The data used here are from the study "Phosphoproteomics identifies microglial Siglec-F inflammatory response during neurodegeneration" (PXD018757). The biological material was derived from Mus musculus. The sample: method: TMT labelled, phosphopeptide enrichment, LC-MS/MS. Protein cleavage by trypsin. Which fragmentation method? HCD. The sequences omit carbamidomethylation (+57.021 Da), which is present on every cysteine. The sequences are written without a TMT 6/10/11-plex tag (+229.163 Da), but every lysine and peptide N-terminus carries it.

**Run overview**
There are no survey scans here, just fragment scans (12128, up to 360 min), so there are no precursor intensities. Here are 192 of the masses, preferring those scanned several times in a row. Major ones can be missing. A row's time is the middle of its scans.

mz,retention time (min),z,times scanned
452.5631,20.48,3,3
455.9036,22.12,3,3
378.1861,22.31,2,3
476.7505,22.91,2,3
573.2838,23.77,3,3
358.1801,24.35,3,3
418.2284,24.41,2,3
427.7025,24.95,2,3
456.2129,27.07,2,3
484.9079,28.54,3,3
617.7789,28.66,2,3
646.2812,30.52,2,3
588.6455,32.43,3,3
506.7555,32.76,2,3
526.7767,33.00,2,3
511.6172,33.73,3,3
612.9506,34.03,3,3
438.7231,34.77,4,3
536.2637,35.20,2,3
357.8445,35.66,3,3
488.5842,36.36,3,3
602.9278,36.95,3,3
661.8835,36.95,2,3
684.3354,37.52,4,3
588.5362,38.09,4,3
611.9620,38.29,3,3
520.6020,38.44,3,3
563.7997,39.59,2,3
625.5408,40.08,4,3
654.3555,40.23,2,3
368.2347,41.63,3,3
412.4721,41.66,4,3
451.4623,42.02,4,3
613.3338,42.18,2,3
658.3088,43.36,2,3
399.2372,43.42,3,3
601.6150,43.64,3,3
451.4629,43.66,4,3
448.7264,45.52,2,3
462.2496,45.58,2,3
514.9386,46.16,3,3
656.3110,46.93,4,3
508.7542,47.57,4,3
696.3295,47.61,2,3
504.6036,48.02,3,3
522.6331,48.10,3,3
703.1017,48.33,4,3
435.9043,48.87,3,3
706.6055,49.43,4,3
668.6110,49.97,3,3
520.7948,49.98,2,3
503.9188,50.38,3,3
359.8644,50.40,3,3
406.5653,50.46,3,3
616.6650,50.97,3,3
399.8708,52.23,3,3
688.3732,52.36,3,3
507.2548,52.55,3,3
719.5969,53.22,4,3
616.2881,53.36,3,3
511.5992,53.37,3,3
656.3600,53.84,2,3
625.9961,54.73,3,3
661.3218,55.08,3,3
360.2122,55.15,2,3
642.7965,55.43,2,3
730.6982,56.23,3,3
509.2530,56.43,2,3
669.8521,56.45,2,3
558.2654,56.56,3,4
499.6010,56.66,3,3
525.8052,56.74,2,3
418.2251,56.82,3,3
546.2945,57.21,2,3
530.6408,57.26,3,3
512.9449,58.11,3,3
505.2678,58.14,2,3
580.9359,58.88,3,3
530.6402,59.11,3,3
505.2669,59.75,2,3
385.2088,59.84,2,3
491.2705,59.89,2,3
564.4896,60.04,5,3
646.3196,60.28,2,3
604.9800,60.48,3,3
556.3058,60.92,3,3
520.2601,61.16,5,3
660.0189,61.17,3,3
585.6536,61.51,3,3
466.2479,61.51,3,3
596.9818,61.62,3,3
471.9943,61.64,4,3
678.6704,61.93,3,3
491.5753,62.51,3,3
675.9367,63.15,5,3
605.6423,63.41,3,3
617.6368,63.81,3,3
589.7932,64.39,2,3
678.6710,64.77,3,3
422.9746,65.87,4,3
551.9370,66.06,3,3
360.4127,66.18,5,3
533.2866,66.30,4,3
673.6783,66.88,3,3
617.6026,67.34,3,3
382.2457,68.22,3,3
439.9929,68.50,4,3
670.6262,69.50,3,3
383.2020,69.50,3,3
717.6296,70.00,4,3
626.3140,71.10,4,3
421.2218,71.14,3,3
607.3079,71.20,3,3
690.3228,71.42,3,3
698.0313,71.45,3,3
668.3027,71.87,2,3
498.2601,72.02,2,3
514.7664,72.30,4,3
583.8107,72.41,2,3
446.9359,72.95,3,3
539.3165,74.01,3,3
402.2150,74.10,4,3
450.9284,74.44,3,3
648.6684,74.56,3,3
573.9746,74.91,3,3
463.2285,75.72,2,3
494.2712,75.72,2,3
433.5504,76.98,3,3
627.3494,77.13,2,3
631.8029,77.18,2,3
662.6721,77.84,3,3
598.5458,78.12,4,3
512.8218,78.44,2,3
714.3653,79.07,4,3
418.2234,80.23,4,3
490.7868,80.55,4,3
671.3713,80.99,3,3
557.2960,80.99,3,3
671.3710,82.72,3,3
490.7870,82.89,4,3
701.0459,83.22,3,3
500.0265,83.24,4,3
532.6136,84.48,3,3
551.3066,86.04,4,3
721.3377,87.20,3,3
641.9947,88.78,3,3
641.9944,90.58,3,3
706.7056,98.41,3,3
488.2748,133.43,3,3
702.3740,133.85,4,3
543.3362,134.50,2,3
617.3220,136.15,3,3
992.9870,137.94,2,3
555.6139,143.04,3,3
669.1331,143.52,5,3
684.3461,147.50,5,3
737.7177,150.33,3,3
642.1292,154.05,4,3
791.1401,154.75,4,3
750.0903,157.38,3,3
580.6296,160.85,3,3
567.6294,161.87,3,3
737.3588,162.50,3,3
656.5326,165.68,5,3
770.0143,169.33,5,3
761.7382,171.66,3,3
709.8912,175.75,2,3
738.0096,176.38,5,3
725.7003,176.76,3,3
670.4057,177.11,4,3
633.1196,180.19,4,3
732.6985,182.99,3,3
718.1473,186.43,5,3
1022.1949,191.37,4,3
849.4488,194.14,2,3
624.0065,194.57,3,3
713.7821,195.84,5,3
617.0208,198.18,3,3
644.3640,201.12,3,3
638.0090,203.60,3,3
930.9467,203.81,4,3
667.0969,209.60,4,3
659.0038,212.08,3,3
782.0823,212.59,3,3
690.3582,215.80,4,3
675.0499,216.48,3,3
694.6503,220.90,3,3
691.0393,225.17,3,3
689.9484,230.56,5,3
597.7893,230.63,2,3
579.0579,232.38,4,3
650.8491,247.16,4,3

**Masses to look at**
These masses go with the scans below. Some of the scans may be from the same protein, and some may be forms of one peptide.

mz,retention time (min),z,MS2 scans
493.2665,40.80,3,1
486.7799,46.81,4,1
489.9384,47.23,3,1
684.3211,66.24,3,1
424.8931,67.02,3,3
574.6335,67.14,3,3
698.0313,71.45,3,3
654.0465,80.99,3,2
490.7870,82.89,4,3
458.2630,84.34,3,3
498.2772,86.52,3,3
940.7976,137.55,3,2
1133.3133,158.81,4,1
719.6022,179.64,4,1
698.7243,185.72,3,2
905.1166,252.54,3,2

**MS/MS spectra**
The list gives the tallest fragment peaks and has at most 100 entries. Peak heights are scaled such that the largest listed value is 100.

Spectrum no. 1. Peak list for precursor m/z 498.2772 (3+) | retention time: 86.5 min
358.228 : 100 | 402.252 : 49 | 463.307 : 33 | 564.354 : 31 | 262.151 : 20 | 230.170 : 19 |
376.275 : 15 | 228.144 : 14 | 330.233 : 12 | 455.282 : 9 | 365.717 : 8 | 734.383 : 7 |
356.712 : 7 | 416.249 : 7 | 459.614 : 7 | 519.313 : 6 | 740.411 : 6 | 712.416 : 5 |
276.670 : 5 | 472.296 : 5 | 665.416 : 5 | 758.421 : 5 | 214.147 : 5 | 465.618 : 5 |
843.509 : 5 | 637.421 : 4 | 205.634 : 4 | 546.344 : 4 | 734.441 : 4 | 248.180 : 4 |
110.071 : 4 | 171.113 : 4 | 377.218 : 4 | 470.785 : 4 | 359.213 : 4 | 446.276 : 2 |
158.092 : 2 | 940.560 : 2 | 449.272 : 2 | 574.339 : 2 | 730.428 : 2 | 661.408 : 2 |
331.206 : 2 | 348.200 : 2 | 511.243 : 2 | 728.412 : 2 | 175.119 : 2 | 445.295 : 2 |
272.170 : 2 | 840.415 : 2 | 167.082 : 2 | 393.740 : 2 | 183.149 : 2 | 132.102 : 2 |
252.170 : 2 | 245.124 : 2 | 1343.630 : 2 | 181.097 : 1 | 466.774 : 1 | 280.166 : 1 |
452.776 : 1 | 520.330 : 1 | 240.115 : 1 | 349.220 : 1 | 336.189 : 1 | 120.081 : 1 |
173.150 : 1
Peptide matches:
1) QPPIS[+79.9663]PTSK - very high, 99%
Peak assignments:
  230.17 whole tag
  330.23 a1
  331.21 y4++
  358.23 b1
  365.72 y5-H3PO4++
  376.28 y1
  445.30 y2-H2O
  446.28 y2-NH3
  455.28 b2
  463.31 y2
  465.62 precursor-H3PO4+++
  470.79 y7-H3PO4++
  519.31 y8-H3PO4++
  546.34 y3-H2O
  564.35 y3
  637.42 a4
  661.41 y4
  665.42 b4
  730.43 y5-H3PO4
  734.44 b5-H3PO4
  843.51 y6-H3PO4
  940.56 y7-H3PO4

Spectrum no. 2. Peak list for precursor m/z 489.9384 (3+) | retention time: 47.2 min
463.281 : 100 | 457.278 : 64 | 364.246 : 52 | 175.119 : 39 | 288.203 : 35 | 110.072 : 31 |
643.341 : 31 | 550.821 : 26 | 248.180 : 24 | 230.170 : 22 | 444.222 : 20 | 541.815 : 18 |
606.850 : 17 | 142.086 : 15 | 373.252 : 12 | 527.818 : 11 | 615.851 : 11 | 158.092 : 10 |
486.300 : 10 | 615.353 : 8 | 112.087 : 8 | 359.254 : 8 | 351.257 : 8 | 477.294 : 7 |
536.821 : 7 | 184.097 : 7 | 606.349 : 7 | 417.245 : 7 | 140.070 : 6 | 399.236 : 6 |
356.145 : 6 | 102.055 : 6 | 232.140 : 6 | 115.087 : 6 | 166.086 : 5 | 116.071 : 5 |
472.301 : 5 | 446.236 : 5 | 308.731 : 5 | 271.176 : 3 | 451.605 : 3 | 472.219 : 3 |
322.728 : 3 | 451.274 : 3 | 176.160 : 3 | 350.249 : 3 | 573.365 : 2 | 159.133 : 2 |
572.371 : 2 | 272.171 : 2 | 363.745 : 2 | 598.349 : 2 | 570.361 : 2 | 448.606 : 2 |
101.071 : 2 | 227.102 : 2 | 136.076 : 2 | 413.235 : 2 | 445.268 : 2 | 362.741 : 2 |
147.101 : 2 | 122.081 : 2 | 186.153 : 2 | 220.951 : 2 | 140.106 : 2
Peptide matches:
1) GKT[+79.9663]PEEIR - very high, 99%
Peak assignments:
  102.06 imm. E
  112.09 imm. R-NH3
  158.09 y1-NH3
  175.12 y1
  230.17 whole tag
  271.18 y2-NH3
  288.20 y2
  322.73 b2++
  356.15 internal PEE
  364.25 b3-H3PO4++
  399.24 y3-H2O
  413.24 b3++
  417.25 y3
  457.28 precursor-H3PO4+++
  477.29 b5-H3PO4++
  541.82 b6-H3PO4++
  643.34 y5

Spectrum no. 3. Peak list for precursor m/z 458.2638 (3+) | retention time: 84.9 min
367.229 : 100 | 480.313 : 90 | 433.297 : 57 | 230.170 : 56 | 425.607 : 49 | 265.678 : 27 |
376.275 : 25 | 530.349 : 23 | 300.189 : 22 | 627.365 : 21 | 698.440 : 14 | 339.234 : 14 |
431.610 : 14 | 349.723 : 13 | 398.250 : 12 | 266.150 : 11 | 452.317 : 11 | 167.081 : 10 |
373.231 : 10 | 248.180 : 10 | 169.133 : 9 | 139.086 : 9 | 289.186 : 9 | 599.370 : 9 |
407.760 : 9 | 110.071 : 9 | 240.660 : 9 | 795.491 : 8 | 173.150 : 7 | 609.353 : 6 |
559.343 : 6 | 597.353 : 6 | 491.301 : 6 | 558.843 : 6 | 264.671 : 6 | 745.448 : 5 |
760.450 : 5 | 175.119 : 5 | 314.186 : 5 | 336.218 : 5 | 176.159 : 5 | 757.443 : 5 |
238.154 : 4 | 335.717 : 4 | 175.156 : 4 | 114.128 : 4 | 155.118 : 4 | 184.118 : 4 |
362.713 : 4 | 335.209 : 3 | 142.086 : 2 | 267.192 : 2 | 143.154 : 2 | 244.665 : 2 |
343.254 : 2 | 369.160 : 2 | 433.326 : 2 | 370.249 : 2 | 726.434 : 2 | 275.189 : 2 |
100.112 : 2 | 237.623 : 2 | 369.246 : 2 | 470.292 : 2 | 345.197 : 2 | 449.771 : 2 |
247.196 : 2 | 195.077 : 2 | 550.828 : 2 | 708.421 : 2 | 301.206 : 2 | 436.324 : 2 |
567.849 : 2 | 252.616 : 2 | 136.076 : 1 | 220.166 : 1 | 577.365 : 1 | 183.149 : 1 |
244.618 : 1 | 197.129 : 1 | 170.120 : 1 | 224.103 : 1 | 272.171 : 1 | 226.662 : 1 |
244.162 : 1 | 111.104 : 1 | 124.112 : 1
Peptide matches:
1) HLPVS[+79.9663]PGK - very high, 99%
Peak assignments:
  110.07 imm. H
  169.13 internal PV-CO
  184.12 b1++
  197.13 internal PV
  230.17 whole tag
  240.66 b2++
  265.68 y3++
  289.19 b3++
  300.19 y4-H3PO4++
  339.23 a1
  349.72 y5-H3PO4++
  367.23 b1
  373.23 b5-H3PO4++
  376.28 y1
  398.25 y6-H3PO4++
  425.61 precursor-H3PO4+++
  433.30 y2
  452.32 a2
  480.31 b2
  530.35 y3
  577.37 b3
  599.37 y4-H3PO4
  698.44 y5-H3PO4
  745.45 b5-H3PO4
  795.49 y6-H3PO4

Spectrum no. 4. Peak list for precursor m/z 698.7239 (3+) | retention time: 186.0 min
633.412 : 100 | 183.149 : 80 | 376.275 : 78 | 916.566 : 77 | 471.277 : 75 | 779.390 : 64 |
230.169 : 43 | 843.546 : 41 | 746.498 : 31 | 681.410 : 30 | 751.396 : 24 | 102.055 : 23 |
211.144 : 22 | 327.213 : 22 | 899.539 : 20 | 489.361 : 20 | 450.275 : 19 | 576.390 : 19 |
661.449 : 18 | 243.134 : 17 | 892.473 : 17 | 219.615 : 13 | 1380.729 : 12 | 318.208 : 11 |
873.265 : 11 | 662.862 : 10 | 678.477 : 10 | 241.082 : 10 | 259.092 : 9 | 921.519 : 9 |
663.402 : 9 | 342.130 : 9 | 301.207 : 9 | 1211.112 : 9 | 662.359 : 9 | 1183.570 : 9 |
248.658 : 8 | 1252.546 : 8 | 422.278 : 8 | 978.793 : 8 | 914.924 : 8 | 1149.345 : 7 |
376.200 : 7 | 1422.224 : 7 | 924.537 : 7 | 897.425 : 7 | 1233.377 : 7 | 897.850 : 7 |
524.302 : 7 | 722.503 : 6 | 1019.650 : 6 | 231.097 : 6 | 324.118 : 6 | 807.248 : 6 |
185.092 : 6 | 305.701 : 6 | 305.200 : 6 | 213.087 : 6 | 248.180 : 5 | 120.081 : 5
Peptide matches:
1) ATS[+79.9663]PLIEETPIGSIK - high, 90%
2) AT[+79.9663]SPLIEETPIGSIK - very low, 10%
These differ only in where the modification sits.
Peak assignments (first sequence):
  102.06 imm. E
  183.15 internal PL-CO
  211.14 internal PL
  213.09 internal ET-H2O
  230.17 whole tag
  231.10 internal ET
  241.08 internal EE-H2O
  243.13 internal IE
  259.09 internal EE
  301.21 b1
  376.28 y1
  422.28 y6++
  471.28 b3-H3PO4
  489.36 y2
  576.39 y3
  633.41 y4
  681.41 b5-H3PO4
  746.50 y5
  751.40 a5
  779.39 b5
  843.55 y6
  892.47 b6

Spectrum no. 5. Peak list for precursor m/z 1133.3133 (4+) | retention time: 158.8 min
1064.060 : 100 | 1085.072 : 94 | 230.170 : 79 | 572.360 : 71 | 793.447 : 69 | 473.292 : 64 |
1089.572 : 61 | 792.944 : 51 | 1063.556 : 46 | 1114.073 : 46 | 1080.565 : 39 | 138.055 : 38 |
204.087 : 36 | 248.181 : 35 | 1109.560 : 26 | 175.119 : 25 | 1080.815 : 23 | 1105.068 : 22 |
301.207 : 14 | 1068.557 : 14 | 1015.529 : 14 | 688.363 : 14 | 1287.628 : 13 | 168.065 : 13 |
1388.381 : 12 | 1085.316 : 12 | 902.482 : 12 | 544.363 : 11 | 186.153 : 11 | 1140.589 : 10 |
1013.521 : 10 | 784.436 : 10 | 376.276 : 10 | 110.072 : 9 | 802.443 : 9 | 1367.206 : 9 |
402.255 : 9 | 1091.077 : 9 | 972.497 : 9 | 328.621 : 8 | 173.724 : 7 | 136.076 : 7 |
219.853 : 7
Peptide matches:
1) ATAVPDS[+79.9663]LCKTPEDIST[+79.9663]PPEGTKPCLQTPVTSER - low, 50%
2) ATAVPDS[+79.9663]LCKTPEDIS[+79.9663]TPPEGTKPCLQTPVTSER - very low, 15%
3) ATAVPDSLCKT[+79.9663]PEDIST[+79.9663]PPEGTKPCLQTPVTSER - very low, 10%
4) ATAVPDS[+79.9663]LCKT[+79.9663]PEDISTPPEGTKPCLQTPVTSER - very low, 5%
5) none of these - very low, 20%
These differ only in where the modification sits.
Peak assignments (first sequence):
  175.12 y1
  230.17 whole tag
  301.21 b1
  402.26 b2
  473.29 b3
  544.36 a4
  572.36 b4
  688.36 y6
  784.44 b6
  792.94 b11-H3PO4++
  793.45 b11-H3PO4++ 13C
  1013.52 y9-NH3
  1063.56 y17++
  1064.06 y17++ 13C
  1105.07 y18-H3PO4++
  1287.63 y11

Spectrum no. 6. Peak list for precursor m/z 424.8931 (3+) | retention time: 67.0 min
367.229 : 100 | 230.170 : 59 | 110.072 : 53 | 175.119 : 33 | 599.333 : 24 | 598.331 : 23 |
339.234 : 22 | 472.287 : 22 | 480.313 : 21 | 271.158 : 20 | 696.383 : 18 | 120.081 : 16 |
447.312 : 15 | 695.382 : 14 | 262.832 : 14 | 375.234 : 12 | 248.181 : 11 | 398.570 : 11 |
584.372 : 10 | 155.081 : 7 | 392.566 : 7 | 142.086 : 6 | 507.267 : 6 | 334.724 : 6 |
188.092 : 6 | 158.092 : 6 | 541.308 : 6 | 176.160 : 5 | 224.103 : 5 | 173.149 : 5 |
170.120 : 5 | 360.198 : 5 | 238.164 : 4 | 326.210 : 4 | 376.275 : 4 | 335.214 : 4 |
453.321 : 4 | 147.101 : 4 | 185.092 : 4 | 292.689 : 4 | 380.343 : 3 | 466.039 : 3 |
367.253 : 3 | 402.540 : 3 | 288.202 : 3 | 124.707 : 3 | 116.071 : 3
Peptide matches:
1) HLPGS[+79.9663]PSIR - very high, 99%
Peak assignments:
  110.07 imm. H
  155.08 internal PG
  158.09 y1-NH3
  175.12 y1
  185.09 internal PS
  230.17 whole tag
  271.16 y5-H3PO4++
  288.20 y2
  339.23 a1
  367.23 b1
  375.23 y3
  472.29 y4
  480.31 b2
  541.31 y5-H3PO4
  598.33 y6-H3PO4
  695.38 y7-H3PO4

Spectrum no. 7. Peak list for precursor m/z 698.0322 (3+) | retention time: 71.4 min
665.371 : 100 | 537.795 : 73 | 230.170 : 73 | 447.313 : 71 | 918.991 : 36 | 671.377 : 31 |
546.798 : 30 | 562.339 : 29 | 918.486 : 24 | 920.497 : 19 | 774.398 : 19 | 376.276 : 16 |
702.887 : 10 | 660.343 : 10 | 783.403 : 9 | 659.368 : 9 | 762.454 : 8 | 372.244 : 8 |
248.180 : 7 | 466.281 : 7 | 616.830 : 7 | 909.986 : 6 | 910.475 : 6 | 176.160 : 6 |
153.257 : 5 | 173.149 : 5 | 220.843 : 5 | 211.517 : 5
Peptide matches:
1) S[+79.9663]KSESDASSLDAK - low, 45%
2) SKS[+79.9663]ESDASSLDAK - low, 40%
3) SKSES[+79.9663]DASSLDAK - very low, 10%
These differ only in where the modification sits.
Peak assignments (first sequence):
  230.17 whole tag
  372.24 b3-H3PO4++
  376.28 y1
  447.31 y2
  537.80 b6-H3PO4++
  562.34 y3
  616.83 b8-H3PO4++
  660.34 b9-H3PO4++
  665.37 precursor-H3PO4+++
  762.45 y5
  774.40 b11-H3PO4++

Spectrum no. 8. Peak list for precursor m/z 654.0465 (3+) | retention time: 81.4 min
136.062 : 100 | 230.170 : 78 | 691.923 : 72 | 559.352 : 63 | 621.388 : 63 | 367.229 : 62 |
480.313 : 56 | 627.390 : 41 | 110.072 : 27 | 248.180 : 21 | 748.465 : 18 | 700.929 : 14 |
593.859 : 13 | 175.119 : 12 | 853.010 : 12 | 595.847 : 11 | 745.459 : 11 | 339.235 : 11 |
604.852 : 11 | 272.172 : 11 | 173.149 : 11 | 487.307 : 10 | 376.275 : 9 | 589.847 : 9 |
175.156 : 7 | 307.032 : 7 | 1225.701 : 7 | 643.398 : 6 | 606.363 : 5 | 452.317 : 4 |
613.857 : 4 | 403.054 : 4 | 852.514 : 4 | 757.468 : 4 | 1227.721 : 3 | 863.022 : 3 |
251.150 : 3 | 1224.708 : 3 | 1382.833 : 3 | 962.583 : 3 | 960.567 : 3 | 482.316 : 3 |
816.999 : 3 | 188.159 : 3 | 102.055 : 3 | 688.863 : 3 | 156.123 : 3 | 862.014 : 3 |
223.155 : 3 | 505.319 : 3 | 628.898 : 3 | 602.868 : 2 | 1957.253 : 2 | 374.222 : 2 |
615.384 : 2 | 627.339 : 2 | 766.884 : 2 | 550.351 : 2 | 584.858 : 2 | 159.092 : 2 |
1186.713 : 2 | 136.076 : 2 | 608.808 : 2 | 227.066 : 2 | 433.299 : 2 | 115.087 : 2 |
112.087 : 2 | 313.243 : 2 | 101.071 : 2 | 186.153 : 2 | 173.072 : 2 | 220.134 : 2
Against scan 3, the neutral mass is about 587.35 Da heavier. The peaks in common include scan 3's b1, b2 and y1. Shifted by that mass, divided by the ion's charge: scan 3's y3++ to 559.35 (y6++ here).
Peptide matches:
1) HLPVS[+79.9663]PGKTEK - very high, 99%
Peak assignments:
  102.06 imm. E
  110.07 imm. H
  230.17 whole tag
  339.24 a1
  367.23 b1
  376.28 y1
  452.32 a2
  480.31 b2
  482.32 y4++
  487.31 y2-H2O
  505.32 y2
  550.35 y6-H2O++
  559.35 y6++
  593.86 y7-H3PO4++
  606.36 y3
  621.39 precursor-H3PO4+++
  628.90 b8-H3PO4++
  643.40 y8-H3PO4++
  691.92 y9-H3PO4++
  745.46 b5-H3PO4
  748.47 y10-H3PO4++
  1186.71 y7-H3PO4
  1382.83 y9-H3PO4

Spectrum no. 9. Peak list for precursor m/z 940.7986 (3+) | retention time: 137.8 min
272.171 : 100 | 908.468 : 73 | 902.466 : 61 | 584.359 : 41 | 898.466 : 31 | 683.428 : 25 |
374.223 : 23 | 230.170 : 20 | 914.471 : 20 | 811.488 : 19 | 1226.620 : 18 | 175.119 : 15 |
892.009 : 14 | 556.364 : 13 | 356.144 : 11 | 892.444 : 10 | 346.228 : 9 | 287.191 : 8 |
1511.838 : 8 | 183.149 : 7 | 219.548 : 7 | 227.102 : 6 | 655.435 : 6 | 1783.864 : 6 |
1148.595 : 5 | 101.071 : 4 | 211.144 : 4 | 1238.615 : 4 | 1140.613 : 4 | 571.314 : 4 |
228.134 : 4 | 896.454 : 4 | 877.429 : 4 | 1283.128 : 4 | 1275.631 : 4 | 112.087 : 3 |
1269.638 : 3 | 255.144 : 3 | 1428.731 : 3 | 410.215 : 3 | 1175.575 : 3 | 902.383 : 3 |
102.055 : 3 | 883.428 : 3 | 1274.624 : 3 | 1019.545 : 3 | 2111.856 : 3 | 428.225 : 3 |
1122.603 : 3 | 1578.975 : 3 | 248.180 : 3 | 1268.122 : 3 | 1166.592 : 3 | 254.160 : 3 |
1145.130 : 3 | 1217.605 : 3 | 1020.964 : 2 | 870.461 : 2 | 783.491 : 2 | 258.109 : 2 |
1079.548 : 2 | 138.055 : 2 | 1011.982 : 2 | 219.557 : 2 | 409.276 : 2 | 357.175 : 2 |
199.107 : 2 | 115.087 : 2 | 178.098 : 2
Peptide matches:
1) GSPIVQEPEEASEPKEESS[+79.9663]PR - high, 95%
Peak assignments:
  101.07 imm. Q
  102.06 imm. E
  112.09 imm. R-NH3
  175.12 y1
  230.17 whole tag
  254.16 y2-H2O
  255.14 y2-NH3
  272.17 y2
  287.19 b1
  346.23 a2
  356.14 internal EPE
  357.18 internal VQE
  374.22 b2
  428.23 y4-H3PO4
  556.36 a4
  584.36 b4
  655.44 a5
  683.43 b5
  783.49 a6
  811.49 b6
  1140.61 y8-H3PO4

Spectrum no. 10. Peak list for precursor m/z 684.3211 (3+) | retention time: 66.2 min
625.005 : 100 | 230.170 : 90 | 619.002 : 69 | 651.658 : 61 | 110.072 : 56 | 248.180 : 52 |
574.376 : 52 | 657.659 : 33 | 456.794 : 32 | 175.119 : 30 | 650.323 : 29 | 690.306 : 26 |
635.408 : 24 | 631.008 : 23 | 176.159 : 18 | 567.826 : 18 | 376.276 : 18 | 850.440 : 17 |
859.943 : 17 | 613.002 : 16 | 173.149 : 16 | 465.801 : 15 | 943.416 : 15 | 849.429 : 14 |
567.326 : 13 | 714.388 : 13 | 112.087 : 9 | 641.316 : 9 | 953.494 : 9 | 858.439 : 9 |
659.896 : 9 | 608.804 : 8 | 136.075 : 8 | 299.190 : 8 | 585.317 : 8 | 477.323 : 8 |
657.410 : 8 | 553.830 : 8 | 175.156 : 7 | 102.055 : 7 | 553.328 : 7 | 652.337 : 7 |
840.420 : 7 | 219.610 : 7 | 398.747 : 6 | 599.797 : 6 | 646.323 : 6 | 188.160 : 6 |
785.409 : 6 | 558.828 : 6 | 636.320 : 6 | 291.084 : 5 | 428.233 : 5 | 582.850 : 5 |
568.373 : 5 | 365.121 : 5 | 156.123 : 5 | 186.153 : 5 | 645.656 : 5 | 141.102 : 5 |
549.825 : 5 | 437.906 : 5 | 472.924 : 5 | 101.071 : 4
Peptide matches: not identified

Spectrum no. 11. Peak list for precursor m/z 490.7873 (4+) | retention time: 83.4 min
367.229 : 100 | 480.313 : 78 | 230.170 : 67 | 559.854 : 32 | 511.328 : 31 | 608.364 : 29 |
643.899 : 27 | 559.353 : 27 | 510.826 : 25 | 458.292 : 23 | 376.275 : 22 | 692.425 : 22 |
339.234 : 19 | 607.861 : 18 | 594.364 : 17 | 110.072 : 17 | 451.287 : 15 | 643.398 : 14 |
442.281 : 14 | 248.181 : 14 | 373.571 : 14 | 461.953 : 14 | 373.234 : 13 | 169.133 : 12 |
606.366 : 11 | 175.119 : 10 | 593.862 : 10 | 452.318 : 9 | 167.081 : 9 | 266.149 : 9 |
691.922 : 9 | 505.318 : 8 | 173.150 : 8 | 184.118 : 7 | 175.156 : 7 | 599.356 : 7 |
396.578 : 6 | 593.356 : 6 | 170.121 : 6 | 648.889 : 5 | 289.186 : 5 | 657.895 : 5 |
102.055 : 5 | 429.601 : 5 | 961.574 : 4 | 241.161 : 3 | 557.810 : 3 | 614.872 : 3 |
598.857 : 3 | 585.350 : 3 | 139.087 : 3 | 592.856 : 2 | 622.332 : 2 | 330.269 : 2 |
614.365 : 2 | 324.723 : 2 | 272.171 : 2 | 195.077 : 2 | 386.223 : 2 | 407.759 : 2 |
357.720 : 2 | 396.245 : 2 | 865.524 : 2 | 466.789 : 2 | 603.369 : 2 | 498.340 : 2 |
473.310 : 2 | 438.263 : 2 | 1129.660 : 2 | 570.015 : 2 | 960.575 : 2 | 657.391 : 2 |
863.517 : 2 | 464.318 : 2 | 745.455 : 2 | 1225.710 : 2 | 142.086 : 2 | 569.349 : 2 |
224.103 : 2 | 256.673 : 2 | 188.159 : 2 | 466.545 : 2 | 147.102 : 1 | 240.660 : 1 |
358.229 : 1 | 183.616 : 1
The same neutral mass as scan 8, in a different charge state, but 2 min later. Shared peaks include scan 8's b1, b2, y1, y2, y3 and y6++.
Peptide matches:
1) HLPVS[+79.9663]PGKTEK - very high, 99%
Peak assignments:
  102.06 imm. E
  110.07 imm. H
  184.12 b1++
  230.17 whole tag
  240.66 b2++
  289.19 b3++
  339.23 a1
  367.23 b1
  373.23 y6+++
  373.57 y6+++ 13C
  376.28 y1
  452.32 a2
  473.31 y4-H2O++
  480.31 b2
  505.32 y2
  510.83 y5++
  511.33 y5++ 13C
  559.35 y6++
  559.85 y6++ 13C
  593.86 y7-H3PO4++
  606.37 y3
  643.40 y8-H3PO4++
  691.92 y9-H3PO4++
  745.46 b5-H3PO4

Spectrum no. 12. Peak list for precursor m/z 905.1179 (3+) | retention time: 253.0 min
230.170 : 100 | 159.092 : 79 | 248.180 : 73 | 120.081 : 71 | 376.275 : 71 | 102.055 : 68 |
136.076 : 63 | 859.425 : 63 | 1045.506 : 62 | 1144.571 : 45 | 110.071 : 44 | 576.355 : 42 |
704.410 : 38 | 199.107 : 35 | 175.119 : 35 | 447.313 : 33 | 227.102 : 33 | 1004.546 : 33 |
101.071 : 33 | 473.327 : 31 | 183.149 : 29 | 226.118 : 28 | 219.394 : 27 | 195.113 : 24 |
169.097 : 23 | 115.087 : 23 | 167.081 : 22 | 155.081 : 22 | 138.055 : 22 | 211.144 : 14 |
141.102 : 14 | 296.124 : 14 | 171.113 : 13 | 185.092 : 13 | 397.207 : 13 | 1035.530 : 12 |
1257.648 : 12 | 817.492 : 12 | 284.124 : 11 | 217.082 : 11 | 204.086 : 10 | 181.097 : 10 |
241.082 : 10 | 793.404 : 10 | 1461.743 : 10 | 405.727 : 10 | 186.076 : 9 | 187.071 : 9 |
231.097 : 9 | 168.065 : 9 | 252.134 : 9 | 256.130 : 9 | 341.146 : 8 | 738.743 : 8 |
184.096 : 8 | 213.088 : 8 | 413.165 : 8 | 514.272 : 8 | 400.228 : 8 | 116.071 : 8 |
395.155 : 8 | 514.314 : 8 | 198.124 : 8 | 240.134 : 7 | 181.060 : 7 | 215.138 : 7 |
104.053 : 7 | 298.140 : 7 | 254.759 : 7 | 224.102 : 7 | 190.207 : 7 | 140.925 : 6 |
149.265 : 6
Peptide matches:
1) ELEEEWVIVS[+79.9663]DEEIQEAK - very high, 99%
Peak assignments:
  101.07 imm. Q
  102.06 imm. E
  159.09 imm. W
  230.17 whole tag
  376.28 y1
  447.31 y2
  576.36 y3
  704.41 y4
  817.49 y5
  859.43 b5
  1045.51 b6
  1144.57 b7
  1257.65 b8

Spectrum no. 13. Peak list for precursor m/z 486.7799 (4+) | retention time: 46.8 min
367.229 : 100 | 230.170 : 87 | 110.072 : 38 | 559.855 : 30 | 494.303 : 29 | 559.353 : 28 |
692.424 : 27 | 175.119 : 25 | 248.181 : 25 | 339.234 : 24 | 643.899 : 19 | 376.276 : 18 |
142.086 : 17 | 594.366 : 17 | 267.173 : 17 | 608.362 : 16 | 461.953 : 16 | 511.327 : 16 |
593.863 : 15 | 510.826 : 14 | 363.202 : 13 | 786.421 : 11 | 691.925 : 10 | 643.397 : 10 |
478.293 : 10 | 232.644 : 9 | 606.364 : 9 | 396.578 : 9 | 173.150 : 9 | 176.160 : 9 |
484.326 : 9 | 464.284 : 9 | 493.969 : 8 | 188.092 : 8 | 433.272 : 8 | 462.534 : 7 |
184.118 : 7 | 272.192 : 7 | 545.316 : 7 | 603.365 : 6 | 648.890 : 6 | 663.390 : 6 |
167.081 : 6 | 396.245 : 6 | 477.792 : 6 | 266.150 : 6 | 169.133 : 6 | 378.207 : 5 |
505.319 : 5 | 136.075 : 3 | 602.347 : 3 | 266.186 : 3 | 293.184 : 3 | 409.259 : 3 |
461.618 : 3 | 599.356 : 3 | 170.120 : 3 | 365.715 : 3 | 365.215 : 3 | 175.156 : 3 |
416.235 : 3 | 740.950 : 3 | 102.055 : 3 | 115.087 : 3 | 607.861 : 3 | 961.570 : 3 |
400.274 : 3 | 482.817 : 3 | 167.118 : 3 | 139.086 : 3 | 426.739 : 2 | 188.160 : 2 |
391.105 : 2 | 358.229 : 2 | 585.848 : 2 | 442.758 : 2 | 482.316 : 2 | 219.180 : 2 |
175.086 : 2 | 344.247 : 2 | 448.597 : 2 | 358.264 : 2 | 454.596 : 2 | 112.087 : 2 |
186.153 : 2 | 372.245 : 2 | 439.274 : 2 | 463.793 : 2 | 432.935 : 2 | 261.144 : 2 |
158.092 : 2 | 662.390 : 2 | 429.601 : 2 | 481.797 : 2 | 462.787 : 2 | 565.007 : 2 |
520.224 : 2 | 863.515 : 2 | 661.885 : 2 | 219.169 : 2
Peptide matches:
1) HPPVS[+79.9663]PGKTEK - very high, 99%
Peak assignments:
  102.06 imm. E
  110.07 imm. H
  184.12 b1++
  230.17 whole tag
  232.64 b2++
  339.23 a1
  358.26 y1-H2O
  365.22 b5-H3PO4++
  367.23 b1
  376.28 y1
  464.28 b2
  482.32 y4++
  482.82 y4++ 13C
  505.32 y2
  510.83 y5++
  511.33 y5++ 13C
  559.35 y6++
  559.86 y6++ 13C
  593.86 y7-H3PO4++
  594.37 y7-H3PO4++ 13C
  606.36 y3
  643.40 y8-H3PO4++
  691.93 y9-H3PO4++

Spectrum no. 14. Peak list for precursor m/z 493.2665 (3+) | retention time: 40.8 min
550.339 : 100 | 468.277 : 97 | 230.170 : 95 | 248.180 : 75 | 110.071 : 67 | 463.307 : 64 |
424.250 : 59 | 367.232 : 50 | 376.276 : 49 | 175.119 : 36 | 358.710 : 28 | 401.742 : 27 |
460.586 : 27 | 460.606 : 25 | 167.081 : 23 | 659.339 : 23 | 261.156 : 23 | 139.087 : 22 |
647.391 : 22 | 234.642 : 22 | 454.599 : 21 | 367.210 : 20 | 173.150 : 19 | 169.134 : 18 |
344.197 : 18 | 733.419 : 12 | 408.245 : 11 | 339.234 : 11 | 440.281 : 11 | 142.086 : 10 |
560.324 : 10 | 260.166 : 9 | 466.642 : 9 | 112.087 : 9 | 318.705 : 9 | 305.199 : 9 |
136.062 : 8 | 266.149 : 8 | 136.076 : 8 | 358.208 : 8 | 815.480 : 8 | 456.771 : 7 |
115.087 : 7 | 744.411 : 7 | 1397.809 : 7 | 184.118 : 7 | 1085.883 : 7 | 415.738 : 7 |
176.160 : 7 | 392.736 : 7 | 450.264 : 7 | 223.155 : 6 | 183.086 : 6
Peptide matches:
1) HTPVS[+79.9663]PSSK - very high, 99%
Peak assignments:
  110.07 imm. H
  184.12 b1++
  223.16 y2-H2O++
  230.17 whole tag
  234.64 b2++
  339.23 a1
  358.71 y5-H3PO4++
  367.21 b5-H3PO4++
  367.23 b1
  376.28 y1
  408.25 y6-H3PO4++
  415.74 b6-H3PO4++
  440.28 a2
  450.26 b2-H2O
  456.77 y7-H3PO4++
  460.61 precursor-H3PO4+++
  463.31 y2
  468.28 b2
  550.34 y3
  647.39 y4
  733.42 b5-H3PO4
  815.48 y6-H3PO4

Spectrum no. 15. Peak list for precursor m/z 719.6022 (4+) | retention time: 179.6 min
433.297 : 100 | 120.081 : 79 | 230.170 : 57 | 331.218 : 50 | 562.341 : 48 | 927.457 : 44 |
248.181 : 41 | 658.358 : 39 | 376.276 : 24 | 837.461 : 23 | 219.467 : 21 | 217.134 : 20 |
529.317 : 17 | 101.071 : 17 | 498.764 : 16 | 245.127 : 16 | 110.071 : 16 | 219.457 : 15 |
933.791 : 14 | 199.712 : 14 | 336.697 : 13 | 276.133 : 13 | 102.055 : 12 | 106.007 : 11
Peptide matches:
1) TPTEEGT[+79.9663]PTSEQNPFLFQEGK - moderate, 80%
2) none of these - very low, 20%
Peak assignments:
  101.07 imm. Q
  102.06 imm. E
  120.08 imm. F
  217.13 internal PF-CO
  230.17 whole tag
  245.13 internal PF
  276.13 internal FQ
  331.22 b1
  336.70 y4-H2O++
  376.28 y1
  433.30 y2
  529.32 b3
  562.34 y3
  658.36 b4
  837.46 y5
  927.46 b7-H3PO4

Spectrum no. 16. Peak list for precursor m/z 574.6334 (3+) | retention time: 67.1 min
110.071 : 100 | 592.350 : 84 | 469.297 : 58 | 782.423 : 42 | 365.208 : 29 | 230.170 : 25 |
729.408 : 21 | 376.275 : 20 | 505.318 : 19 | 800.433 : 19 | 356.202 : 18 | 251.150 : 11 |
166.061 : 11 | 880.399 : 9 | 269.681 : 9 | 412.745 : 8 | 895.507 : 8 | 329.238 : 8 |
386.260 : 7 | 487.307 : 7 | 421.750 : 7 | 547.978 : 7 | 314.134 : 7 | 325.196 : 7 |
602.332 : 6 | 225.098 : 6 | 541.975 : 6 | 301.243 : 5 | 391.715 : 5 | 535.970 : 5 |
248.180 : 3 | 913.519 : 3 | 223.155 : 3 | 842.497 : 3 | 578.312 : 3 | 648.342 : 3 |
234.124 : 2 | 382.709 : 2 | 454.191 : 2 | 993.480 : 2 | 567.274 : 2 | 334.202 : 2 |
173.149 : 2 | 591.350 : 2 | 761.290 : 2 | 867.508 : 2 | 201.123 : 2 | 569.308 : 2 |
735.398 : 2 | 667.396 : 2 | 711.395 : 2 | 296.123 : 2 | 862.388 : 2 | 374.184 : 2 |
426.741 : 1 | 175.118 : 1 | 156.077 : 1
Peptide matches:
1) VGT[+79.9663]PTDIHSEK - very high, 99%
Peak assignments:
  110.07 imm. H
  223.16 internal IH-CO
  225.10 internal HS
  230.17 whole tag
  251.15 internal IH
  296.12 internal PTD-H2O
  301.24 a1
  314.13 internal PTD
  329.24 b1
  356.20 y4-H2O++
  365.21 y4++
  376.28 y1
  386.26 b2
  412.75 y5-H2O++
  421.75 y5++
  469.30 b3-H3PO4
  487.31 y2-H2O
  505.32 y2
  541.98 precursor-H3PO4+++
  567.27 b3
  569.31 y8-H2O++
  578.31 y8++
  592.35 y3
  648.34 y10-H3PO4++
  667.40 b5-H3PO4
  711.40 y4-H2O
  729.41 y4
  782.42 b6-H3PO4
  842.50 y5
  862.39 b6-H2O
  880.40 b6
  895.51 b7-H3PO4
  993.48 b7

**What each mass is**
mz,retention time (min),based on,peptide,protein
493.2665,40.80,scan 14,HTPVS[+79.9663]PSSK,Ank2
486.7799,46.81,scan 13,HPPVS[+79.9663]PGKTEK,Ank2
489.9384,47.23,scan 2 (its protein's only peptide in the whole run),GKT[+79.9663]PEEIR,Skp1 (rests on one peptide)
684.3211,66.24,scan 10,not assigned,-
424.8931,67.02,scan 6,HLPGS[+79.9663]PSIR,Ank2
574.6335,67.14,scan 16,VGT[+79.9663]PTDIHSEK,Ank2
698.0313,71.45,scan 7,S[+79.9663]KSESDASSLDAK (site uncertain),Ank2
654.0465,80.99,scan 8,HLPVS[+79.9663]PGKTEK,Ank2
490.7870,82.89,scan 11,HLPVS[+79.9663]PGKTEK,Ank2
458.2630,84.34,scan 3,HLPVS[+79.9663]PGK,Ank2
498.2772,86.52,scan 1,QPPIS[+79.9663]PTSK,Ank2
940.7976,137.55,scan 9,GSPIVQEPEEASEPKEESS[+79.9663]PR,Ank2
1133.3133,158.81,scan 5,ATAVPDS[+79.9663]LCKTPEDIST[+79.9663]PPEGTKPCLQTPVTSER (site uncertain),Ank2
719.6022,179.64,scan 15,TPTEEGT[+79.9663]PTSEQNPFLFQEGK (uncertain),"Ank2, if the peptide is right"
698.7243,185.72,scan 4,ATS[+79.9663]PLIEETPIGSIK (site uncertain),Ank2
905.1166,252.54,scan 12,ELEEEWVIVS[+79.9663]DEEIQEAK,Ank2

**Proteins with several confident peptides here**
- Scans 1, 3, 4, 5, 6, 7, 8, 9, 11, 12, 13, 14 and 16: 12 peptides of Ankyrin-2 (Ank2, Q8C8R3). These scans cover residues 1553-1570, 1720-1734, 1803-1811, 1885-1904, 1921-1940, 2230-2240, 3341-3353 and 3729-3783 of its 3898 residues. Scan 15 may belong here too.